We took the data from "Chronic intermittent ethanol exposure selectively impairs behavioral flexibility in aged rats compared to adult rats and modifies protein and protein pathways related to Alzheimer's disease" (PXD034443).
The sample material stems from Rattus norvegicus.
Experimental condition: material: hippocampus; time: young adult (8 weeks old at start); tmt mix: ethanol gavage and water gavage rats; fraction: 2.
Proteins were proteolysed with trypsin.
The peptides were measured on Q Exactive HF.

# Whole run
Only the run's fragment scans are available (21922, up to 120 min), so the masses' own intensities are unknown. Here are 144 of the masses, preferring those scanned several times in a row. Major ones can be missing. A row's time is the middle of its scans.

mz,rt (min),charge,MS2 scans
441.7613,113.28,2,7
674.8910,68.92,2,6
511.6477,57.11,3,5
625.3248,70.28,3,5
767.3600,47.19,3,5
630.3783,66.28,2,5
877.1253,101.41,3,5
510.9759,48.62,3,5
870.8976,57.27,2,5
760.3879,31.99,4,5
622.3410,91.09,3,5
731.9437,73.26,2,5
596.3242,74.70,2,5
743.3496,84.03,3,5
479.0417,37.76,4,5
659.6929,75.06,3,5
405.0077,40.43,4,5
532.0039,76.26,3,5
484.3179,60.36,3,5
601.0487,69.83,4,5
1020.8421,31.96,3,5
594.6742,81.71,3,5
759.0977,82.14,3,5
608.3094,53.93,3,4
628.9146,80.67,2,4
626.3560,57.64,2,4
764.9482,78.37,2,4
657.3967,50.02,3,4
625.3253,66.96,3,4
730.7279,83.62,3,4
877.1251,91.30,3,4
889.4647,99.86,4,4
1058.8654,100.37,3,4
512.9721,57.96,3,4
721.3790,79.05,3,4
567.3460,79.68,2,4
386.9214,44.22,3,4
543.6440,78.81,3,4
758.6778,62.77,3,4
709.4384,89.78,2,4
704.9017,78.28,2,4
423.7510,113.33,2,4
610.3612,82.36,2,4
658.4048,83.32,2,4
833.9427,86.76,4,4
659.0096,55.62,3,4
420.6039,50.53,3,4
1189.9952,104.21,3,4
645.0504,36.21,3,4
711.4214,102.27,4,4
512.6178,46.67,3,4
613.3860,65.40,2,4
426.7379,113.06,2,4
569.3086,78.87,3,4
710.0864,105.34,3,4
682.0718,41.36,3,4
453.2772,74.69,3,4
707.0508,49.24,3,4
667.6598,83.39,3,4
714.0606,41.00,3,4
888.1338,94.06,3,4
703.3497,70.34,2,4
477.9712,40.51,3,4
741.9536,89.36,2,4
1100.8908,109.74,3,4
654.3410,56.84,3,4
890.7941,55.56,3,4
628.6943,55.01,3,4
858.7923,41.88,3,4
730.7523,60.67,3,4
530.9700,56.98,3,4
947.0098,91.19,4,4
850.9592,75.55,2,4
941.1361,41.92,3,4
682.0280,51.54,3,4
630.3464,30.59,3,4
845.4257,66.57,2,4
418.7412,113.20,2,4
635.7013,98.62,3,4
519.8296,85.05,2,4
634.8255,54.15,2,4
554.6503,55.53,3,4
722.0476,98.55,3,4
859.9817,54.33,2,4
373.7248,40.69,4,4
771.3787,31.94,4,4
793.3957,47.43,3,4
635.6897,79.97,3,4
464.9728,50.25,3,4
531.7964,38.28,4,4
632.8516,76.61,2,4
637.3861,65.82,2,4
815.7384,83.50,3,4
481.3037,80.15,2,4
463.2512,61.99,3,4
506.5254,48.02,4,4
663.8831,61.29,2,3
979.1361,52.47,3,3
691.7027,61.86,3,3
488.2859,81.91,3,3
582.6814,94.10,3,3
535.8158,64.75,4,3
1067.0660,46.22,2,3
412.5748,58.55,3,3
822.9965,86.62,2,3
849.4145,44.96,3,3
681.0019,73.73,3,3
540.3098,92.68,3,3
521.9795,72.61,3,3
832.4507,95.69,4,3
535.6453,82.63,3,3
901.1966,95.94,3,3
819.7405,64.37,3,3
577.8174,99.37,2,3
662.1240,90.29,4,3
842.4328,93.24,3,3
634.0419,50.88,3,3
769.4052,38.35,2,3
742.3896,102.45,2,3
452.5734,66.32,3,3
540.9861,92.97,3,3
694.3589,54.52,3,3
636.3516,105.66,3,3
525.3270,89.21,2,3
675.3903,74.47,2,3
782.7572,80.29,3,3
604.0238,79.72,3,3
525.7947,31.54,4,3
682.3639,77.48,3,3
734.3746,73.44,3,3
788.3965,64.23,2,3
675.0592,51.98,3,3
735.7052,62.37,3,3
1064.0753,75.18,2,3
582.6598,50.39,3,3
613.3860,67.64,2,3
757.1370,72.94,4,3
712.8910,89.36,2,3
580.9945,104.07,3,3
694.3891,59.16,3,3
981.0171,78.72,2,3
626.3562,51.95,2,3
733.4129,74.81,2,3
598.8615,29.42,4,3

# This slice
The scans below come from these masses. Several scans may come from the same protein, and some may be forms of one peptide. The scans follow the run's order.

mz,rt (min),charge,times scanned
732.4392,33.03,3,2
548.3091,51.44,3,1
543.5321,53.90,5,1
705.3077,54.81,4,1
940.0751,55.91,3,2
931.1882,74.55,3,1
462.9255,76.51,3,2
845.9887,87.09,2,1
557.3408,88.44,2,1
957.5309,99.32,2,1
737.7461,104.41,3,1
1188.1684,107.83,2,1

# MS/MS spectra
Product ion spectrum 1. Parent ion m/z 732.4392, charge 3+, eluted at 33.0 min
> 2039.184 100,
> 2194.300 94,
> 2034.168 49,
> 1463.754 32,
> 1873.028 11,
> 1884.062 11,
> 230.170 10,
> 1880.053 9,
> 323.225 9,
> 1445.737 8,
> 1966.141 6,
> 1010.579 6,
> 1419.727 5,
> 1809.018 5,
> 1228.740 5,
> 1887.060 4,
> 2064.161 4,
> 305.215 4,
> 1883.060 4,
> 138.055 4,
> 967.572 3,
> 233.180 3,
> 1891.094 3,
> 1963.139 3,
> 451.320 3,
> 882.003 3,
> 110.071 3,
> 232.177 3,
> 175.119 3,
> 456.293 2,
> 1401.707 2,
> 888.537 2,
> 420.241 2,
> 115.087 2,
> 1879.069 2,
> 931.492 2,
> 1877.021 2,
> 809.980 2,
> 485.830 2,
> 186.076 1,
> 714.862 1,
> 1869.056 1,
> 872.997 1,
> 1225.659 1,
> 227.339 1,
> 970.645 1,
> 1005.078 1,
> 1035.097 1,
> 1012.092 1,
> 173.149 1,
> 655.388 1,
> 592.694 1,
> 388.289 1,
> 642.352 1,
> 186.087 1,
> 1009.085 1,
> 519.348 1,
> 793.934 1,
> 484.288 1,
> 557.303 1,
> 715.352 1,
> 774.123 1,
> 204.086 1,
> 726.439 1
Top candidate: (tmtpro)-DK(tmtpro)DEESK(tmtpro)K(tmtpro) (prob. 90%)
Source protein: SWI/SNF-related matrix-associated actin-dependent regulator of chromatin subfamily A member 4 (Smarca4, Q8K1P7)
Labelled peaks: 1228.740 is y5, 305.215 is tag ion, 967.572 is b3, 451.320 is y1, 888.537 is y7^2+, 420.241 is b1, 485.830 is y3^2+, 872.997 is b7^2+, 1225.659 is b5, 970.645 is y3, 592.694 is y7^3+, 484.288 is b3^2+, 726.439 is precursor-H2O^3+

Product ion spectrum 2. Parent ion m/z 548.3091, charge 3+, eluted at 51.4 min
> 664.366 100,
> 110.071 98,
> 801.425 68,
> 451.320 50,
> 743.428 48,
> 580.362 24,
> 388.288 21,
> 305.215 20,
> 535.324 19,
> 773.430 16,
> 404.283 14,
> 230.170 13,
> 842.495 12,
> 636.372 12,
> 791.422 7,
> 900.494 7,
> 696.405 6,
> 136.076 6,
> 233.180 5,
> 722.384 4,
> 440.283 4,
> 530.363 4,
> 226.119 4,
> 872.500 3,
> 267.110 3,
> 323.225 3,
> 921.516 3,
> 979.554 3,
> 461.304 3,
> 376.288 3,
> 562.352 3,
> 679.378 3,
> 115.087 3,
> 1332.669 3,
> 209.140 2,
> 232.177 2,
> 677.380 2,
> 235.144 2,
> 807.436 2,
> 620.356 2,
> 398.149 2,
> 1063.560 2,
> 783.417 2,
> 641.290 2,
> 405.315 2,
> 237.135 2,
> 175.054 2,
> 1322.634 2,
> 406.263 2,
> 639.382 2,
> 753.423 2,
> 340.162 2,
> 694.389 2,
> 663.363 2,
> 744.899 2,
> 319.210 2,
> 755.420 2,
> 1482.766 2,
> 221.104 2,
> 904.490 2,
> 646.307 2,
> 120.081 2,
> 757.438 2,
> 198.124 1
Top candidate: (tmtpro)-VMEHVYEK(tmtpro) (prob. 99%)
Source protein: WD repeat-containing protein 48 (Wdr48, A6I3Y0)
Labelled peaks: 664.366 is b3, 110.071 is imm H, 801.425 is b4, 451.320 is y1, 743.428 is y3, 580.362 is y2, 305.215 is tag ion, 535.324 is b2, 773.430 is a4, 404.283 is b1, 842.495 is y4, 636.372 is a3, 900.494 is b5, 136.076 is imm Y, 872.500 is a5, 267.110 is int EH, 979.554 is y5, 376.288 is a1, 562.352 is y2-H2O, 209.140 is int HV-CO, 398.149 is int MEH, 1063.560 is b6, 783.417 is b4-H2O, 237.135 is int HV

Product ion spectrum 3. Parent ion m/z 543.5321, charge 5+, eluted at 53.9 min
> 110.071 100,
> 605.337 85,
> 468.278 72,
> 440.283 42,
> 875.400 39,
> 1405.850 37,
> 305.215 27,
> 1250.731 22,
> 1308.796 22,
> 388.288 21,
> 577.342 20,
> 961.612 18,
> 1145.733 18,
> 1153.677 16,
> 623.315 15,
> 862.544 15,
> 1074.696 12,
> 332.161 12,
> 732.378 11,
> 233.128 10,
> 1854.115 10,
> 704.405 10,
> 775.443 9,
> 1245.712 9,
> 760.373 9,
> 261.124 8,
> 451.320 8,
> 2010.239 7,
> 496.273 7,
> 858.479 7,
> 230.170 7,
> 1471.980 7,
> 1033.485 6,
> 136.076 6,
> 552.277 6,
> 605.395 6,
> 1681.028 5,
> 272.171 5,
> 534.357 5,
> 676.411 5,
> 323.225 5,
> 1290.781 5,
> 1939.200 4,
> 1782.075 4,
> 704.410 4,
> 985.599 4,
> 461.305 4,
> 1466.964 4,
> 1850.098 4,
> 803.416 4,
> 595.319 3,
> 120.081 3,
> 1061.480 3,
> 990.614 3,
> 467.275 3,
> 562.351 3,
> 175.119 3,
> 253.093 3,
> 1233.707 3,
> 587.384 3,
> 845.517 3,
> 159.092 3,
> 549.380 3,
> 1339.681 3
Top candidate: (tmtpro)-YHVATK(tmtpro)PYAIVGTK(tmtpro)PR (prob. 99%)
Source protein: NADH dehydrogenase [ubiquinone] 1 beta subcomplex subunit 6 (Ndufb6, A6IIR1)
Labelled peaks: 110.071 is imm H, 605.337 is b2, 468.278 is b1, 440.283 is a1, 1405.850 is b7, 305.215 is tag ion, 1308.796 is b6, 577.342 is a2, 961.612 is y6, 1145.733 is y8, 862.544 is y5, 1074.696 is y7, 332.161 is int PYA, 233.128 is int PY-CO, 704.405 is b3, 775.443 is b4, 261.124 is int PY, 2010.239 is y13, 858.479 is b5-H2O, 136.076 is imm Y, 605.395 is int ATK(tmtpro), 272.171 is y2, 534.357 is int TK(tmtpro), 676.411 is a3, 1290.781 is b6-H2O, 1939.200 is y12, 175.119 is y1, 587.384 is int ATK(tmtpro)-H2O, 845.517 is y5-NH3

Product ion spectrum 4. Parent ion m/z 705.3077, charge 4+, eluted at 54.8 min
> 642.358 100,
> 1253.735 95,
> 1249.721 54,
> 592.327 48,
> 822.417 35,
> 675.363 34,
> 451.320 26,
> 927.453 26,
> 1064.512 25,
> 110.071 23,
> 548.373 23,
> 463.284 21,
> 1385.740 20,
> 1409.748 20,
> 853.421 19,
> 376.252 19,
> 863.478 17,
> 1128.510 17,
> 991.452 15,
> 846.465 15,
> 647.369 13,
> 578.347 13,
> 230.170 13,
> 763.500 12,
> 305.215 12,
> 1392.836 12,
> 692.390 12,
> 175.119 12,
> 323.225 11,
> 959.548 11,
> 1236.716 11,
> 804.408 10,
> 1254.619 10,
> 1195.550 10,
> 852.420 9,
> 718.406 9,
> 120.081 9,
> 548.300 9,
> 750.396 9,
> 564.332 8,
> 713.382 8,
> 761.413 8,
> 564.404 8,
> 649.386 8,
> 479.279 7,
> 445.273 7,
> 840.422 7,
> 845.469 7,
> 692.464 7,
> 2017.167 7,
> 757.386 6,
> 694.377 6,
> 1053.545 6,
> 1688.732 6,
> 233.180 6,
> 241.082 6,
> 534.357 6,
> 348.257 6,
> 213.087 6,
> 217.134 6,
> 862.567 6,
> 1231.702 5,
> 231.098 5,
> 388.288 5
Top candidate: (tmtpro)-ASETEEN(deam)GSDSFMHSM(ox)DPQLER (prob. 90%)
Source protein: Dynamin-1 (Dnm1, P21575)
Labelled peaks: 642.358 is y5, 592.327 is b3, 822.417 is b5, 675.363 is b4-H2O, 927.453 is y8-CH4SO, 1064.512 is y9-CH4SO, 110.071 is imm H, 463.284 is b2, 376.252 is b1, 1128.510 is y9, 991.452 is y8, 305.215 is tag ion, 175.119 is y1, 804.408 is b5-H2O, 1195.550 is y10-CH4SO, 120.081 is imm F, 564.332 is a3, 445.273 is b2-H2O, 840.422 is y7-CH4SO, 757.386 is y6, 1688.732 is y15-CH4SO, 348.257 is a1

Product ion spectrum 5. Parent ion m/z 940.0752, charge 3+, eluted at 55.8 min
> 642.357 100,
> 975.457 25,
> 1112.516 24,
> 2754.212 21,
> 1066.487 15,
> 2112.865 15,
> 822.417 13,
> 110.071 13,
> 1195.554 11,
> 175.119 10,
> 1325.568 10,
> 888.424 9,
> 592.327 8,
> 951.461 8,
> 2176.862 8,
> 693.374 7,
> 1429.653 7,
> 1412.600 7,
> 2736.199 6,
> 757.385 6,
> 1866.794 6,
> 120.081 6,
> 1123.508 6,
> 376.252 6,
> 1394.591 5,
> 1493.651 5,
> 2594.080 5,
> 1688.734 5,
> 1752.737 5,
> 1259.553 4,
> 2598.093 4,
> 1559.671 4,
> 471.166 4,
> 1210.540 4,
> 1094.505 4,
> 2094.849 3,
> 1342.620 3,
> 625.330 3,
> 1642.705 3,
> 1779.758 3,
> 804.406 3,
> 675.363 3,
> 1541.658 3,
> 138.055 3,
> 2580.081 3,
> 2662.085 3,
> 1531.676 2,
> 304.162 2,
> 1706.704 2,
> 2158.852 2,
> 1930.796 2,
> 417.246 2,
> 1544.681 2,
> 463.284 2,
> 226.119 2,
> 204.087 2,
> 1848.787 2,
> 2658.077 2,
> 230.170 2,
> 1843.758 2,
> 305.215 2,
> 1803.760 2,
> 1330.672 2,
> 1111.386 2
Same neutral mass as scan 4, in a different charge state. A modification may sit on another residue here, which would move the fragments between the two sites. Recurring here: that scan's b1, b2, b3, b5, y1, y5 and y6.
Top candidate: (tmtpro)-ASETEEN(deam)GSDSFM(ox)HSMDPQLER (prob. 99%)
Source protein: Dynamin-1 (Dnm1, P21575)
Labelled peaks: 642.357 is y5, 975.457 is y8, 1112.516 is y9, 1066.487 is b7, 2112.865 is b17-CH4SO, 822.417 is b5, 110.071 is imm H, 1195.554 is y10-CH4SO, 175.119 is y1, 1325.568 is b10, 888.424 is y7, 592.327 is b3, 951.461 is b6, 2176.862 is b17, 693.374 is b4, 1429.653 is y12-CH4SO, 1412.600 is b11, 757.385 is y6, 1866.794 is b15-CH4SO, 120.081 is imm F, 1123.508 is b8, 376.252 is b1, 1394.591 is b11-H2O, 1493.651 is y12, 1688.734 is y15-CH4SO, 1752.737 is y15, 1259.553 is y10, 1559.671 is b12, 471.166 is int HSMD, 1210.540 is b9, 1094.505 is y9-H2O, 1342.620 is y11-CH4SO, 625.330 is y5-NH3, 1642.705 is b13-CH4SO, 1779.758 is b14-CH4SO, 804.406 is b5-H2O, 675.363 is b4-H2O, 1541.658 is b12-H2O, 1531.676 is a12, 304.162 is y2, 1706.704 is b13, 2158.852 is b17-H2O, 1930.796 is b15, 417.246 is y3, 1544.681 is y13-CH4SO, 463.284 is b2, 226.119 is int PQ, 1843.758 is b14, 305.215 is tag ion, 1803.760 is y16-CH4SO

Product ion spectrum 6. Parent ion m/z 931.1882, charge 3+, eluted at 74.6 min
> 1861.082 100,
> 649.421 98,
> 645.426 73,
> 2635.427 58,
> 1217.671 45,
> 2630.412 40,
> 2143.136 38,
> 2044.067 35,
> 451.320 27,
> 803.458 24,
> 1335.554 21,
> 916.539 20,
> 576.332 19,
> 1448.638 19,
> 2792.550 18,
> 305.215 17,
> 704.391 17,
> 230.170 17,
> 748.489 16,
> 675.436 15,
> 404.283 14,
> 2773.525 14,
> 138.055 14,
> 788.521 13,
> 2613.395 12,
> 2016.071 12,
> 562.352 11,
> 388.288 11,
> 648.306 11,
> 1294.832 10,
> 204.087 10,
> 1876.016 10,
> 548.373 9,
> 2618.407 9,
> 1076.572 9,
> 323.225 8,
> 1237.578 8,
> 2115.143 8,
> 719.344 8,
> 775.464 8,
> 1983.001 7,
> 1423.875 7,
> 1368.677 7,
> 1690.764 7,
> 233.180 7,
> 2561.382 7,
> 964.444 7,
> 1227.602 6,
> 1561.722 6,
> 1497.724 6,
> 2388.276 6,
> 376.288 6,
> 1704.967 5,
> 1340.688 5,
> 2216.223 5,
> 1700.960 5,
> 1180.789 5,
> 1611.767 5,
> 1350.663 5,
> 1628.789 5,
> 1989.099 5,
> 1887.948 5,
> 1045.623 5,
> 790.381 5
Top candidate: (tmtpro)-VGDQVIC(cam)YEENK(tmtpro)VPTK(tmtpro) (prob. 99%)
Source protein: Translation initiation factor IF-2, mitochondrial (Mtif2, A0ABZ3NN93)
Labelled peaks: 649.421 is y3, 2143.136 is b13, 2044.067 is b12, 451.320 is y1, 803.458 is b5, 916.539 is b6, 576.332 is b3, 305.215 is tag ion, 704.391 is b4, 748.489 is y4, 404.283 is b1, 2016.071 is a12, 1294.832 is y6, 1876.016 is y10, 1076.572 is b7, 2115.143 is a13, 775.464 is a5, 1423.875 is y7, 1368.677 is b9, 1497.724 is b10, 2388.276 is y15, 376.288 is a1, 1340.688 is a9, 2216.223 is y13, 1180.789 is y5, 1611.767 is b11, 1350.663 is b9-H2O, 1989.099 is y11
Likely co-fragmented peptide: (tmtpro)-SGIIIGAEGDPPK(tmtpro), charge 2, m/z 931.55; its peaks: 548.373 is y2, 562.352 is b3, 645.426 is y3, 675.436 is b4, 788.521 is b5, 1045.623 is b8, 1217.671 is b10

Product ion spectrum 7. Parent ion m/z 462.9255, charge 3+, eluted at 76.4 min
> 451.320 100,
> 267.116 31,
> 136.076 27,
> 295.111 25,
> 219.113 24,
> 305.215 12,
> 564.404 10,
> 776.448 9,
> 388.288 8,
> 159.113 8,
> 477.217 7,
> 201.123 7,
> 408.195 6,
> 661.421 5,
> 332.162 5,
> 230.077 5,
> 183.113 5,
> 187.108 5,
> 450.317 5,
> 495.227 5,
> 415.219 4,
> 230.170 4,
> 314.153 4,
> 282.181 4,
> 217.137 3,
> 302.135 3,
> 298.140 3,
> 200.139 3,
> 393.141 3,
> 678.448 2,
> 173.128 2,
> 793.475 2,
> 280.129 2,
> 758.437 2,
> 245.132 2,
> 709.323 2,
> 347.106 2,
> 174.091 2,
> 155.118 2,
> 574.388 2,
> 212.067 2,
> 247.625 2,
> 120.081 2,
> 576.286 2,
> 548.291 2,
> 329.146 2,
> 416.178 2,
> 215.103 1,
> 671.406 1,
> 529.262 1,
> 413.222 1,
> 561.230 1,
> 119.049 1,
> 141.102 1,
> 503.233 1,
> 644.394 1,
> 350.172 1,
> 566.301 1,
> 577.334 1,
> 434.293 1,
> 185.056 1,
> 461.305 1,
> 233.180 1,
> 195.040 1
Top candidate: YMLSVDNLK(tmtpro) (prob. 99%)
Source protein: Dynamin-1 (Dnm1, P21575)
Labelled peaks: 451.320 is y1, 267.116 is a2, 136.076 is imm Y, 295.111 is b2, 305.215 is tag ion, 564.404 is y2, 776.448 is y4-NH3, 159.113 is int SV-CO, 477.217 is b4-H2O, 201.123 is int LS, 408.195 is b3, 661.421 is y3-NH3, 332.162 is int MLS, 230.077 is int DN, 183.113 is int LS-H2O, 187.108 is int SV, 495.227 is b4, 415.219 is int LSVD, 314.153 is int MLS-H2O, 217.137 is int ML-CO, 302.135 is int SVD, 678.448 is y3, 173.128 is int LS-CO, 793.475 is y4, 245.132 is int ML, 709.323 is b6, 576.286 is b5-H2O, 329.146 is int VDN, 416.178 is int SVDN, 215.103 is int VD, 434.293 is y1-NH3

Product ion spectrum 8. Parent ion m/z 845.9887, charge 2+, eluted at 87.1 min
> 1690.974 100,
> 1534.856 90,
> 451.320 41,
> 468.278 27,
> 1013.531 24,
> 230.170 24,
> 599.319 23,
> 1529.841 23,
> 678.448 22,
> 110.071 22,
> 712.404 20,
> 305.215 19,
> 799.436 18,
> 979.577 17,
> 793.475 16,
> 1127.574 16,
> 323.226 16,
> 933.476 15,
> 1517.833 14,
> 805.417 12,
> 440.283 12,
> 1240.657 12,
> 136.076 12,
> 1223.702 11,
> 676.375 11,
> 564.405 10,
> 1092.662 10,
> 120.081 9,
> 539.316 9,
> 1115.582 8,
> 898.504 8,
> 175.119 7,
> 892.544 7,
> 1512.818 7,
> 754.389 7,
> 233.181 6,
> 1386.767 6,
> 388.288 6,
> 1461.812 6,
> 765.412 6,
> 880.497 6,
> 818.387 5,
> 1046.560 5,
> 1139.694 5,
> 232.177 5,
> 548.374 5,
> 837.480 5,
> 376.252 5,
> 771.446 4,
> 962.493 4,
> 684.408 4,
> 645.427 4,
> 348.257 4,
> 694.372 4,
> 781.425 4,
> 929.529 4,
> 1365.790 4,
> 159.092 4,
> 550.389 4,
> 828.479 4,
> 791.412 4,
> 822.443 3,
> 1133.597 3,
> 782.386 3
Relative to scan 7, this peptide measures about 304.21 Da heavier. Shared peaks include scan 7's y1, y2, y3 and y4. Moved by the same mass: that scan's b2 to 599.319, b3 to 712.404, b4 to 799.436, b6 to 1013.531.
Top candidate: (tmtpro)-YMLSVDNLK(tmtpro) (prob. 99%)
Source protein: Dynamin-1 (Dnm1, P21575)
Labelled peaks: 1690.974 is precursor, 451.320 is y1, 468.278 is b1, 1013.531 is b6, 599.319 is b2, 678.448 is y3, 712.404 is b3, 305.215 is tag ion, 799.436 is b4, 979.577 is y6, 793.475 is y4, 1127.574 is b7, 440.283 is a1, 1240.657 is b8, 136.076 is imm Y, 1223.702 is y8, 564.405 is y2, 1092.662 is y7, 898.504 is b5, 892.544 is y5, 880.497 is b5-H2O, 837.480 is precursor-NH3^2+, 771.446 is a4, 684.408 is a3, 781.425 is b4-H2O

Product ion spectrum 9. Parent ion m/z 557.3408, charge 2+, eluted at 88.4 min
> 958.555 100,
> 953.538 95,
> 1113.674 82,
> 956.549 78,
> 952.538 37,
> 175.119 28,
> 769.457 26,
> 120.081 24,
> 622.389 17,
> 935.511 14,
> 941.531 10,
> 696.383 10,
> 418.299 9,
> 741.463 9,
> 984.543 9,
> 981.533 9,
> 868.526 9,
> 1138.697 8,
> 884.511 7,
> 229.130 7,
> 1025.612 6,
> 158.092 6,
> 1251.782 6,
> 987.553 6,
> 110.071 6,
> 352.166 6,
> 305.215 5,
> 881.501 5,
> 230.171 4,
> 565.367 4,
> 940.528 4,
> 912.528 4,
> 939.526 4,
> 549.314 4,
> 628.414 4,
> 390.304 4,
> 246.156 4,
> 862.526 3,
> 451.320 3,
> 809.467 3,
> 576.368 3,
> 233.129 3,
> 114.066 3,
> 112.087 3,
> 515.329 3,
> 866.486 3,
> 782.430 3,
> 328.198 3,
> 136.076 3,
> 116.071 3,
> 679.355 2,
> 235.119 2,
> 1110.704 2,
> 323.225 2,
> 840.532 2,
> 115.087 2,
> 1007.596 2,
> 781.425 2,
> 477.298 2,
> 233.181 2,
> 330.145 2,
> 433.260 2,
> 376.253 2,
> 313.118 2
Top candidate: (tmtpro)-LFGFVAR (prob. 99%)
Source protein: Tensin 1 (Tns1, A0A8I6A656)
Labelled peaks: 1113.674 is precursor, 175.119 is y1, 769.457 is b4, 120.081 is imm F, 622.389 is b3, 696.383 is y6, 418.299 is b1, 741.463 is a4, 868.526 is b5, 229.130 is y2-NH3, 158.092 is y1-NH3, 352.166 is int FGF, 305.215 is tag ion, 565.367 is b2, 549.314 is y5, 390.304 is a1, 246.156 is y2, 112.087 is imm R-NH3, 328.198 is y3-NH3, 679.355 is y6-NH3, 840.532 is a5

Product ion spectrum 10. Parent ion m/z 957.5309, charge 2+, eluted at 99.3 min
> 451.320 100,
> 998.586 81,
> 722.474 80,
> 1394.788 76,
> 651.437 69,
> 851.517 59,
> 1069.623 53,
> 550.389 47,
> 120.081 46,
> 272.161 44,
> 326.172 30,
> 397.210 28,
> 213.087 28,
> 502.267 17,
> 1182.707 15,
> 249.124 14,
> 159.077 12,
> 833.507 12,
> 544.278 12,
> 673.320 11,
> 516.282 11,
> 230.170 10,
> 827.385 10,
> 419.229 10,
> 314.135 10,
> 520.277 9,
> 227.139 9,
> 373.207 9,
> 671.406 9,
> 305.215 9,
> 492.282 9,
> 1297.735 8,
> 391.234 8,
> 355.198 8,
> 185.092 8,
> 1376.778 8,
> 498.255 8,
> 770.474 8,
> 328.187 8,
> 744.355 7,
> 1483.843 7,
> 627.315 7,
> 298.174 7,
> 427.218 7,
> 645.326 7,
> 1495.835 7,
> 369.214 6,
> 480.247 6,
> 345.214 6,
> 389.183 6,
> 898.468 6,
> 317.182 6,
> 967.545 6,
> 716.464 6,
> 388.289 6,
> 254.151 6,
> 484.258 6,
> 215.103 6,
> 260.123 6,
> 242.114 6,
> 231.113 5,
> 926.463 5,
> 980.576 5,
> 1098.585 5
Top candidate: TGLFTPDLAFEATVK(tmtpro) (prob. 99%)
Source protein: Dynamin-1 (Dnm1, P21575)
Labelled peaks: 451.320 is y1, 998.586 is y6, 722.474 is y4, 1394.788 is y10, 651.437 is y3, 851.517 is y5, 1069.623 is y7, 550.389 is y2, 120.081 is imm F, 272.161 is b3, 326.172 is int PDL, 397.210 is int PDLA, 213.087 is int PD, 502.267 is b5-H2O, 1182.707 is y8, 249.124 is int FT, 159.077 is b2, 833.507 is y5-H2O, 544.278 is int PDLAF, 673.320 is int PDLAFE, 419.229 is b4, 314.135 is int TPD, 520.277 is b5, 305.215 is tag ion, 492.282 is a5, 1297.735 is y9, 391.234 is a4, 185.092 is int PD-CO, 1376.778 is y10-H2O, 427.218 is int TPDL, 1495.835 is y11, 898.468 is b9-H2O, 254.151 is b3-H2O, 231.113 is int FT-H2O, 980.576 is y6-H2O

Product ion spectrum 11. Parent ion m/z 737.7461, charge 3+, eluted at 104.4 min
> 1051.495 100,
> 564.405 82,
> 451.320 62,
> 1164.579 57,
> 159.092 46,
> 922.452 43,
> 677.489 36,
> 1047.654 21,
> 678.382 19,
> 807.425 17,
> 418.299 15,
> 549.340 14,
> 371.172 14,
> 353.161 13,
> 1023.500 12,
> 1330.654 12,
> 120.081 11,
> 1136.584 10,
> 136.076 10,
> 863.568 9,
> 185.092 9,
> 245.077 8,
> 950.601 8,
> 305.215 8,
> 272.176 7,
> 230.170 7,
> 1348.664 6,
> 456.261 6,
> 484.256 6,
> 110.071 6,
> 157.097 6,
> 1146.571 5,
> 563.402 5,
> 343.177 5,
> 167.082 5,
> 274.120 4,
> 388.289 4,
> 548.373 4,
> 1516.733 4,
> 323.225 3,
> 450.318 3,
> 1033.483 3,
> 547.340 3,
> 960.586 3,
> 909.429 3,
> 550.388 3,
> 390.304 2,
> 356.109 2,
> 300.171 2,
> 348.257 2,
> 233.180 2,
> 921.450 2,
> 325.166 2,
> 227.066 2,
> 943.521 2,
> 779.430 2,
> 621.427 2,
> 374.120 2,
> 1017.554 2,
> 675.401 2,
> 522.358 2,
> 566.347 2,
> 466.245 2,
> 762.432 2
Top candidate: (tmtpro)-LMEEDELPSWIIK(tmtpro) (prob. 99%)
Source protein: SWI/SNF-related matrix-associated actin-dependent regulator of chromatin subfamily A member 4 (Smarca4, Q8K1P7)
Labelled peaks: 1051.495 is b6, 564.405 is y2, 451.320 is y1, 1164.579 is b7, 159.092 is imm W, 922.452 is b5, 677.489 is y3, 1047.654 is y6, 678.382 is b3, 807.425 is b4, 418.299 is b1, 549.340 is b2, 371.172 is int PSW, 353.161 is int PSW-H2O, 1023.500 is a6, 1330.654 is b9-H2O, 1136.584 is a7, 863.568 is y4, 185.092 is int PS, 245.077 is int ED, 950.601 is y5, 305.215 is tag ion, 272.176 is int WI-CO, 1348.664 is b9, 484.256 is int LPSW, 157.097 is int PS-CO, 1146.571 is b7-H2O, 167.082 is int PS-H2O, 274.120 is int SW, 1516.733 is b10-H2O, 1033.483 is b6-H2O, 390.304 is a1, 356.109 is int EED-H2O, 300.171 is int WI, 227.066 is int ED-H2O, 779.430 is a4, 374.120 is int EED

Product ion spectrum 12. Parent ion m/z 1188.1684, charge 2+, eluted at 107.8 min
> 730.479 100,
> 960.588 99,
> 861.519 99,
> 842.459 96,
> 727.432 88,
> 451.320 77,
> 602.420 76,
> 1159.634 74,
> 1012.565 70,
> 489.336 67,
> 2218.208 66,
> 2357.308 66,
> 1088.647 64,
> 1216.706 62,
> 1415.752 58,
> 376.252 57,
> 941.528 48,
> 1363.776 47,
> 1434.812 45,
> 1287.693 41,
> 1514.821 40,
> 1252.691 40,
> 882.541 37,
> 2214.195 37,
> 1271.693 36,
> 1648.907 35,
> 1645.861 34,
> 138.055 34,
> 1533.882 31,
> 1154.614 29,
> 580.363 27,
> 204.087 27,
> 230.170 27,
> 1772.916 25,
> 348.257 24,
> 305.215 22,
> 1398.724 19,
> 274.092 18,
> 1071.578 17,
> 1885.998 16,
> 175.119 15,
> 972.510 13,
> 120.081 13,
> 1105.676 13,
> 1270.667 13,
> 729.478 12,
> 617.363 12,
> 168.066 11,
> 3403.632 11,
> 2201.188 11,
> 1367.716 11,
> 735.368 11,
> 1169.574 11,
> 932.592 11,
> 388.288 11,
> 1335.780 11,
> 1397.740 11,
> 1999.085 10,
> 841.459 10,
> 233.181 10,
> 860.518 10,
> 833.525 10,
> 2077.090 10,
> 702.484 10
Top candidate: (tmtpro)-ALLQMVQQFAVDFEK(tmtpro) (prob. 99%)
Source protein: Dynamin-1 (Dnm1, P21575) (or a close relative)
Labelled peaks: 730.479 is b4, 960.588 is b6, 861.519 is b5, 842.459 is y4, 727.432 is y3, 451.320 is y1, 602.420 is b3, 1159.634 is y7, 1012.565 is y6, 489.336 is b2, 1088.647 is b7, 1216.706 is b8, 1415.752 is y9, 376.252 is b1, 941.528 is y5, 1363.776 is b9, 1434.812 is b10, 1287.693 is y8, 1514.821 is y10, 1648.907 is b12, 1645.861 is y11, 1533.882 is b11, 580.363 is y2, 348.257 is a1, 305.215 is tag ion, 1398.724 is y9-NH3, 120.081 is imm F, 1270.667 is y8-NH3, 932.592 is a6, 1335.780 is a9, 1397.740 is y9-H2O, 833.525 is a5, 702.484 is a4

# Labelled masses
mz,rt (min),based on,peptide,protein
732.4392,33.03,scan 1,(tmtpro)-DK(tmtpro)DEESK(tmtpro)K(tmtpro),Smarca4
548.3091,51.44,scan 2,(tmtpro)-VMEHVYEK(tmtpro),Wdr48
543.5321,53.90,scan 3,(tmtpro)-YHVATK(tmtpro)PYAIVGTK(tmtpro)PR,Ndufb6
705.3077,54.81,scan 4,(tmtpro)-ASETEEN(deam)GSDSFMHSM(ox)DPQLER,Dnm1
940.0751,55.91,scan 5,(tmtpro)-ASETEEN(deam)GSDSFM(ox)HSMDPQLER,Dnm1
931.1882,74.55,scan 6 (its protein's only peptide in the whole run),(tmtpro)-VGDQVIC(cam)YEENK(tmtpro)VPTK(tmtpro),Mtif2 (rests on one peptide)
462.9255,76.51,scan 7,YMLSVDNLK(tmtpro),Dnm1
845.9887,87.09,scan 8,(tmtpro)-YMLSVDNLK(tmtpro),Dnm1
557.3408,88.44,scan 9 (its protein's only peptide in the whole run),(tmtpro)-LFGFVAR,Tns1 (rests on one peptide)
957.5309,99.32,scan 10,TGLFTPDLAFEATVK(tmtpro),Dnm1
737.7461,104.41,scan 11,(tmtpro)-LMEEDELPSWIIK(tmtpro),Smarca4
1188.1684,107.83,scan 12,(tmtpro)-ALLQMVQQFAVDFEK(tmtpro),Dnm1 (or a close relative)

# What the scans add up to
- Scans 1 and 11: 2 peptides of SWI/SNF-related matrix-associated actin-dependent regulator of chromatin subfamily A member 4 (Smarca4, Q8K1P7). These scans cover residues 1304-1316 and 1399-1406 of its 1613 residues.
- Scans 4, 5, 7, 8, 10 and 12: 4 peptides of Dynamin-1 (Dnm1, P21575). These scans cover residues 328-342, 400-414, 563-571 and 636-657 of its 864 residues. 1 of the peptides could also come from a close relative.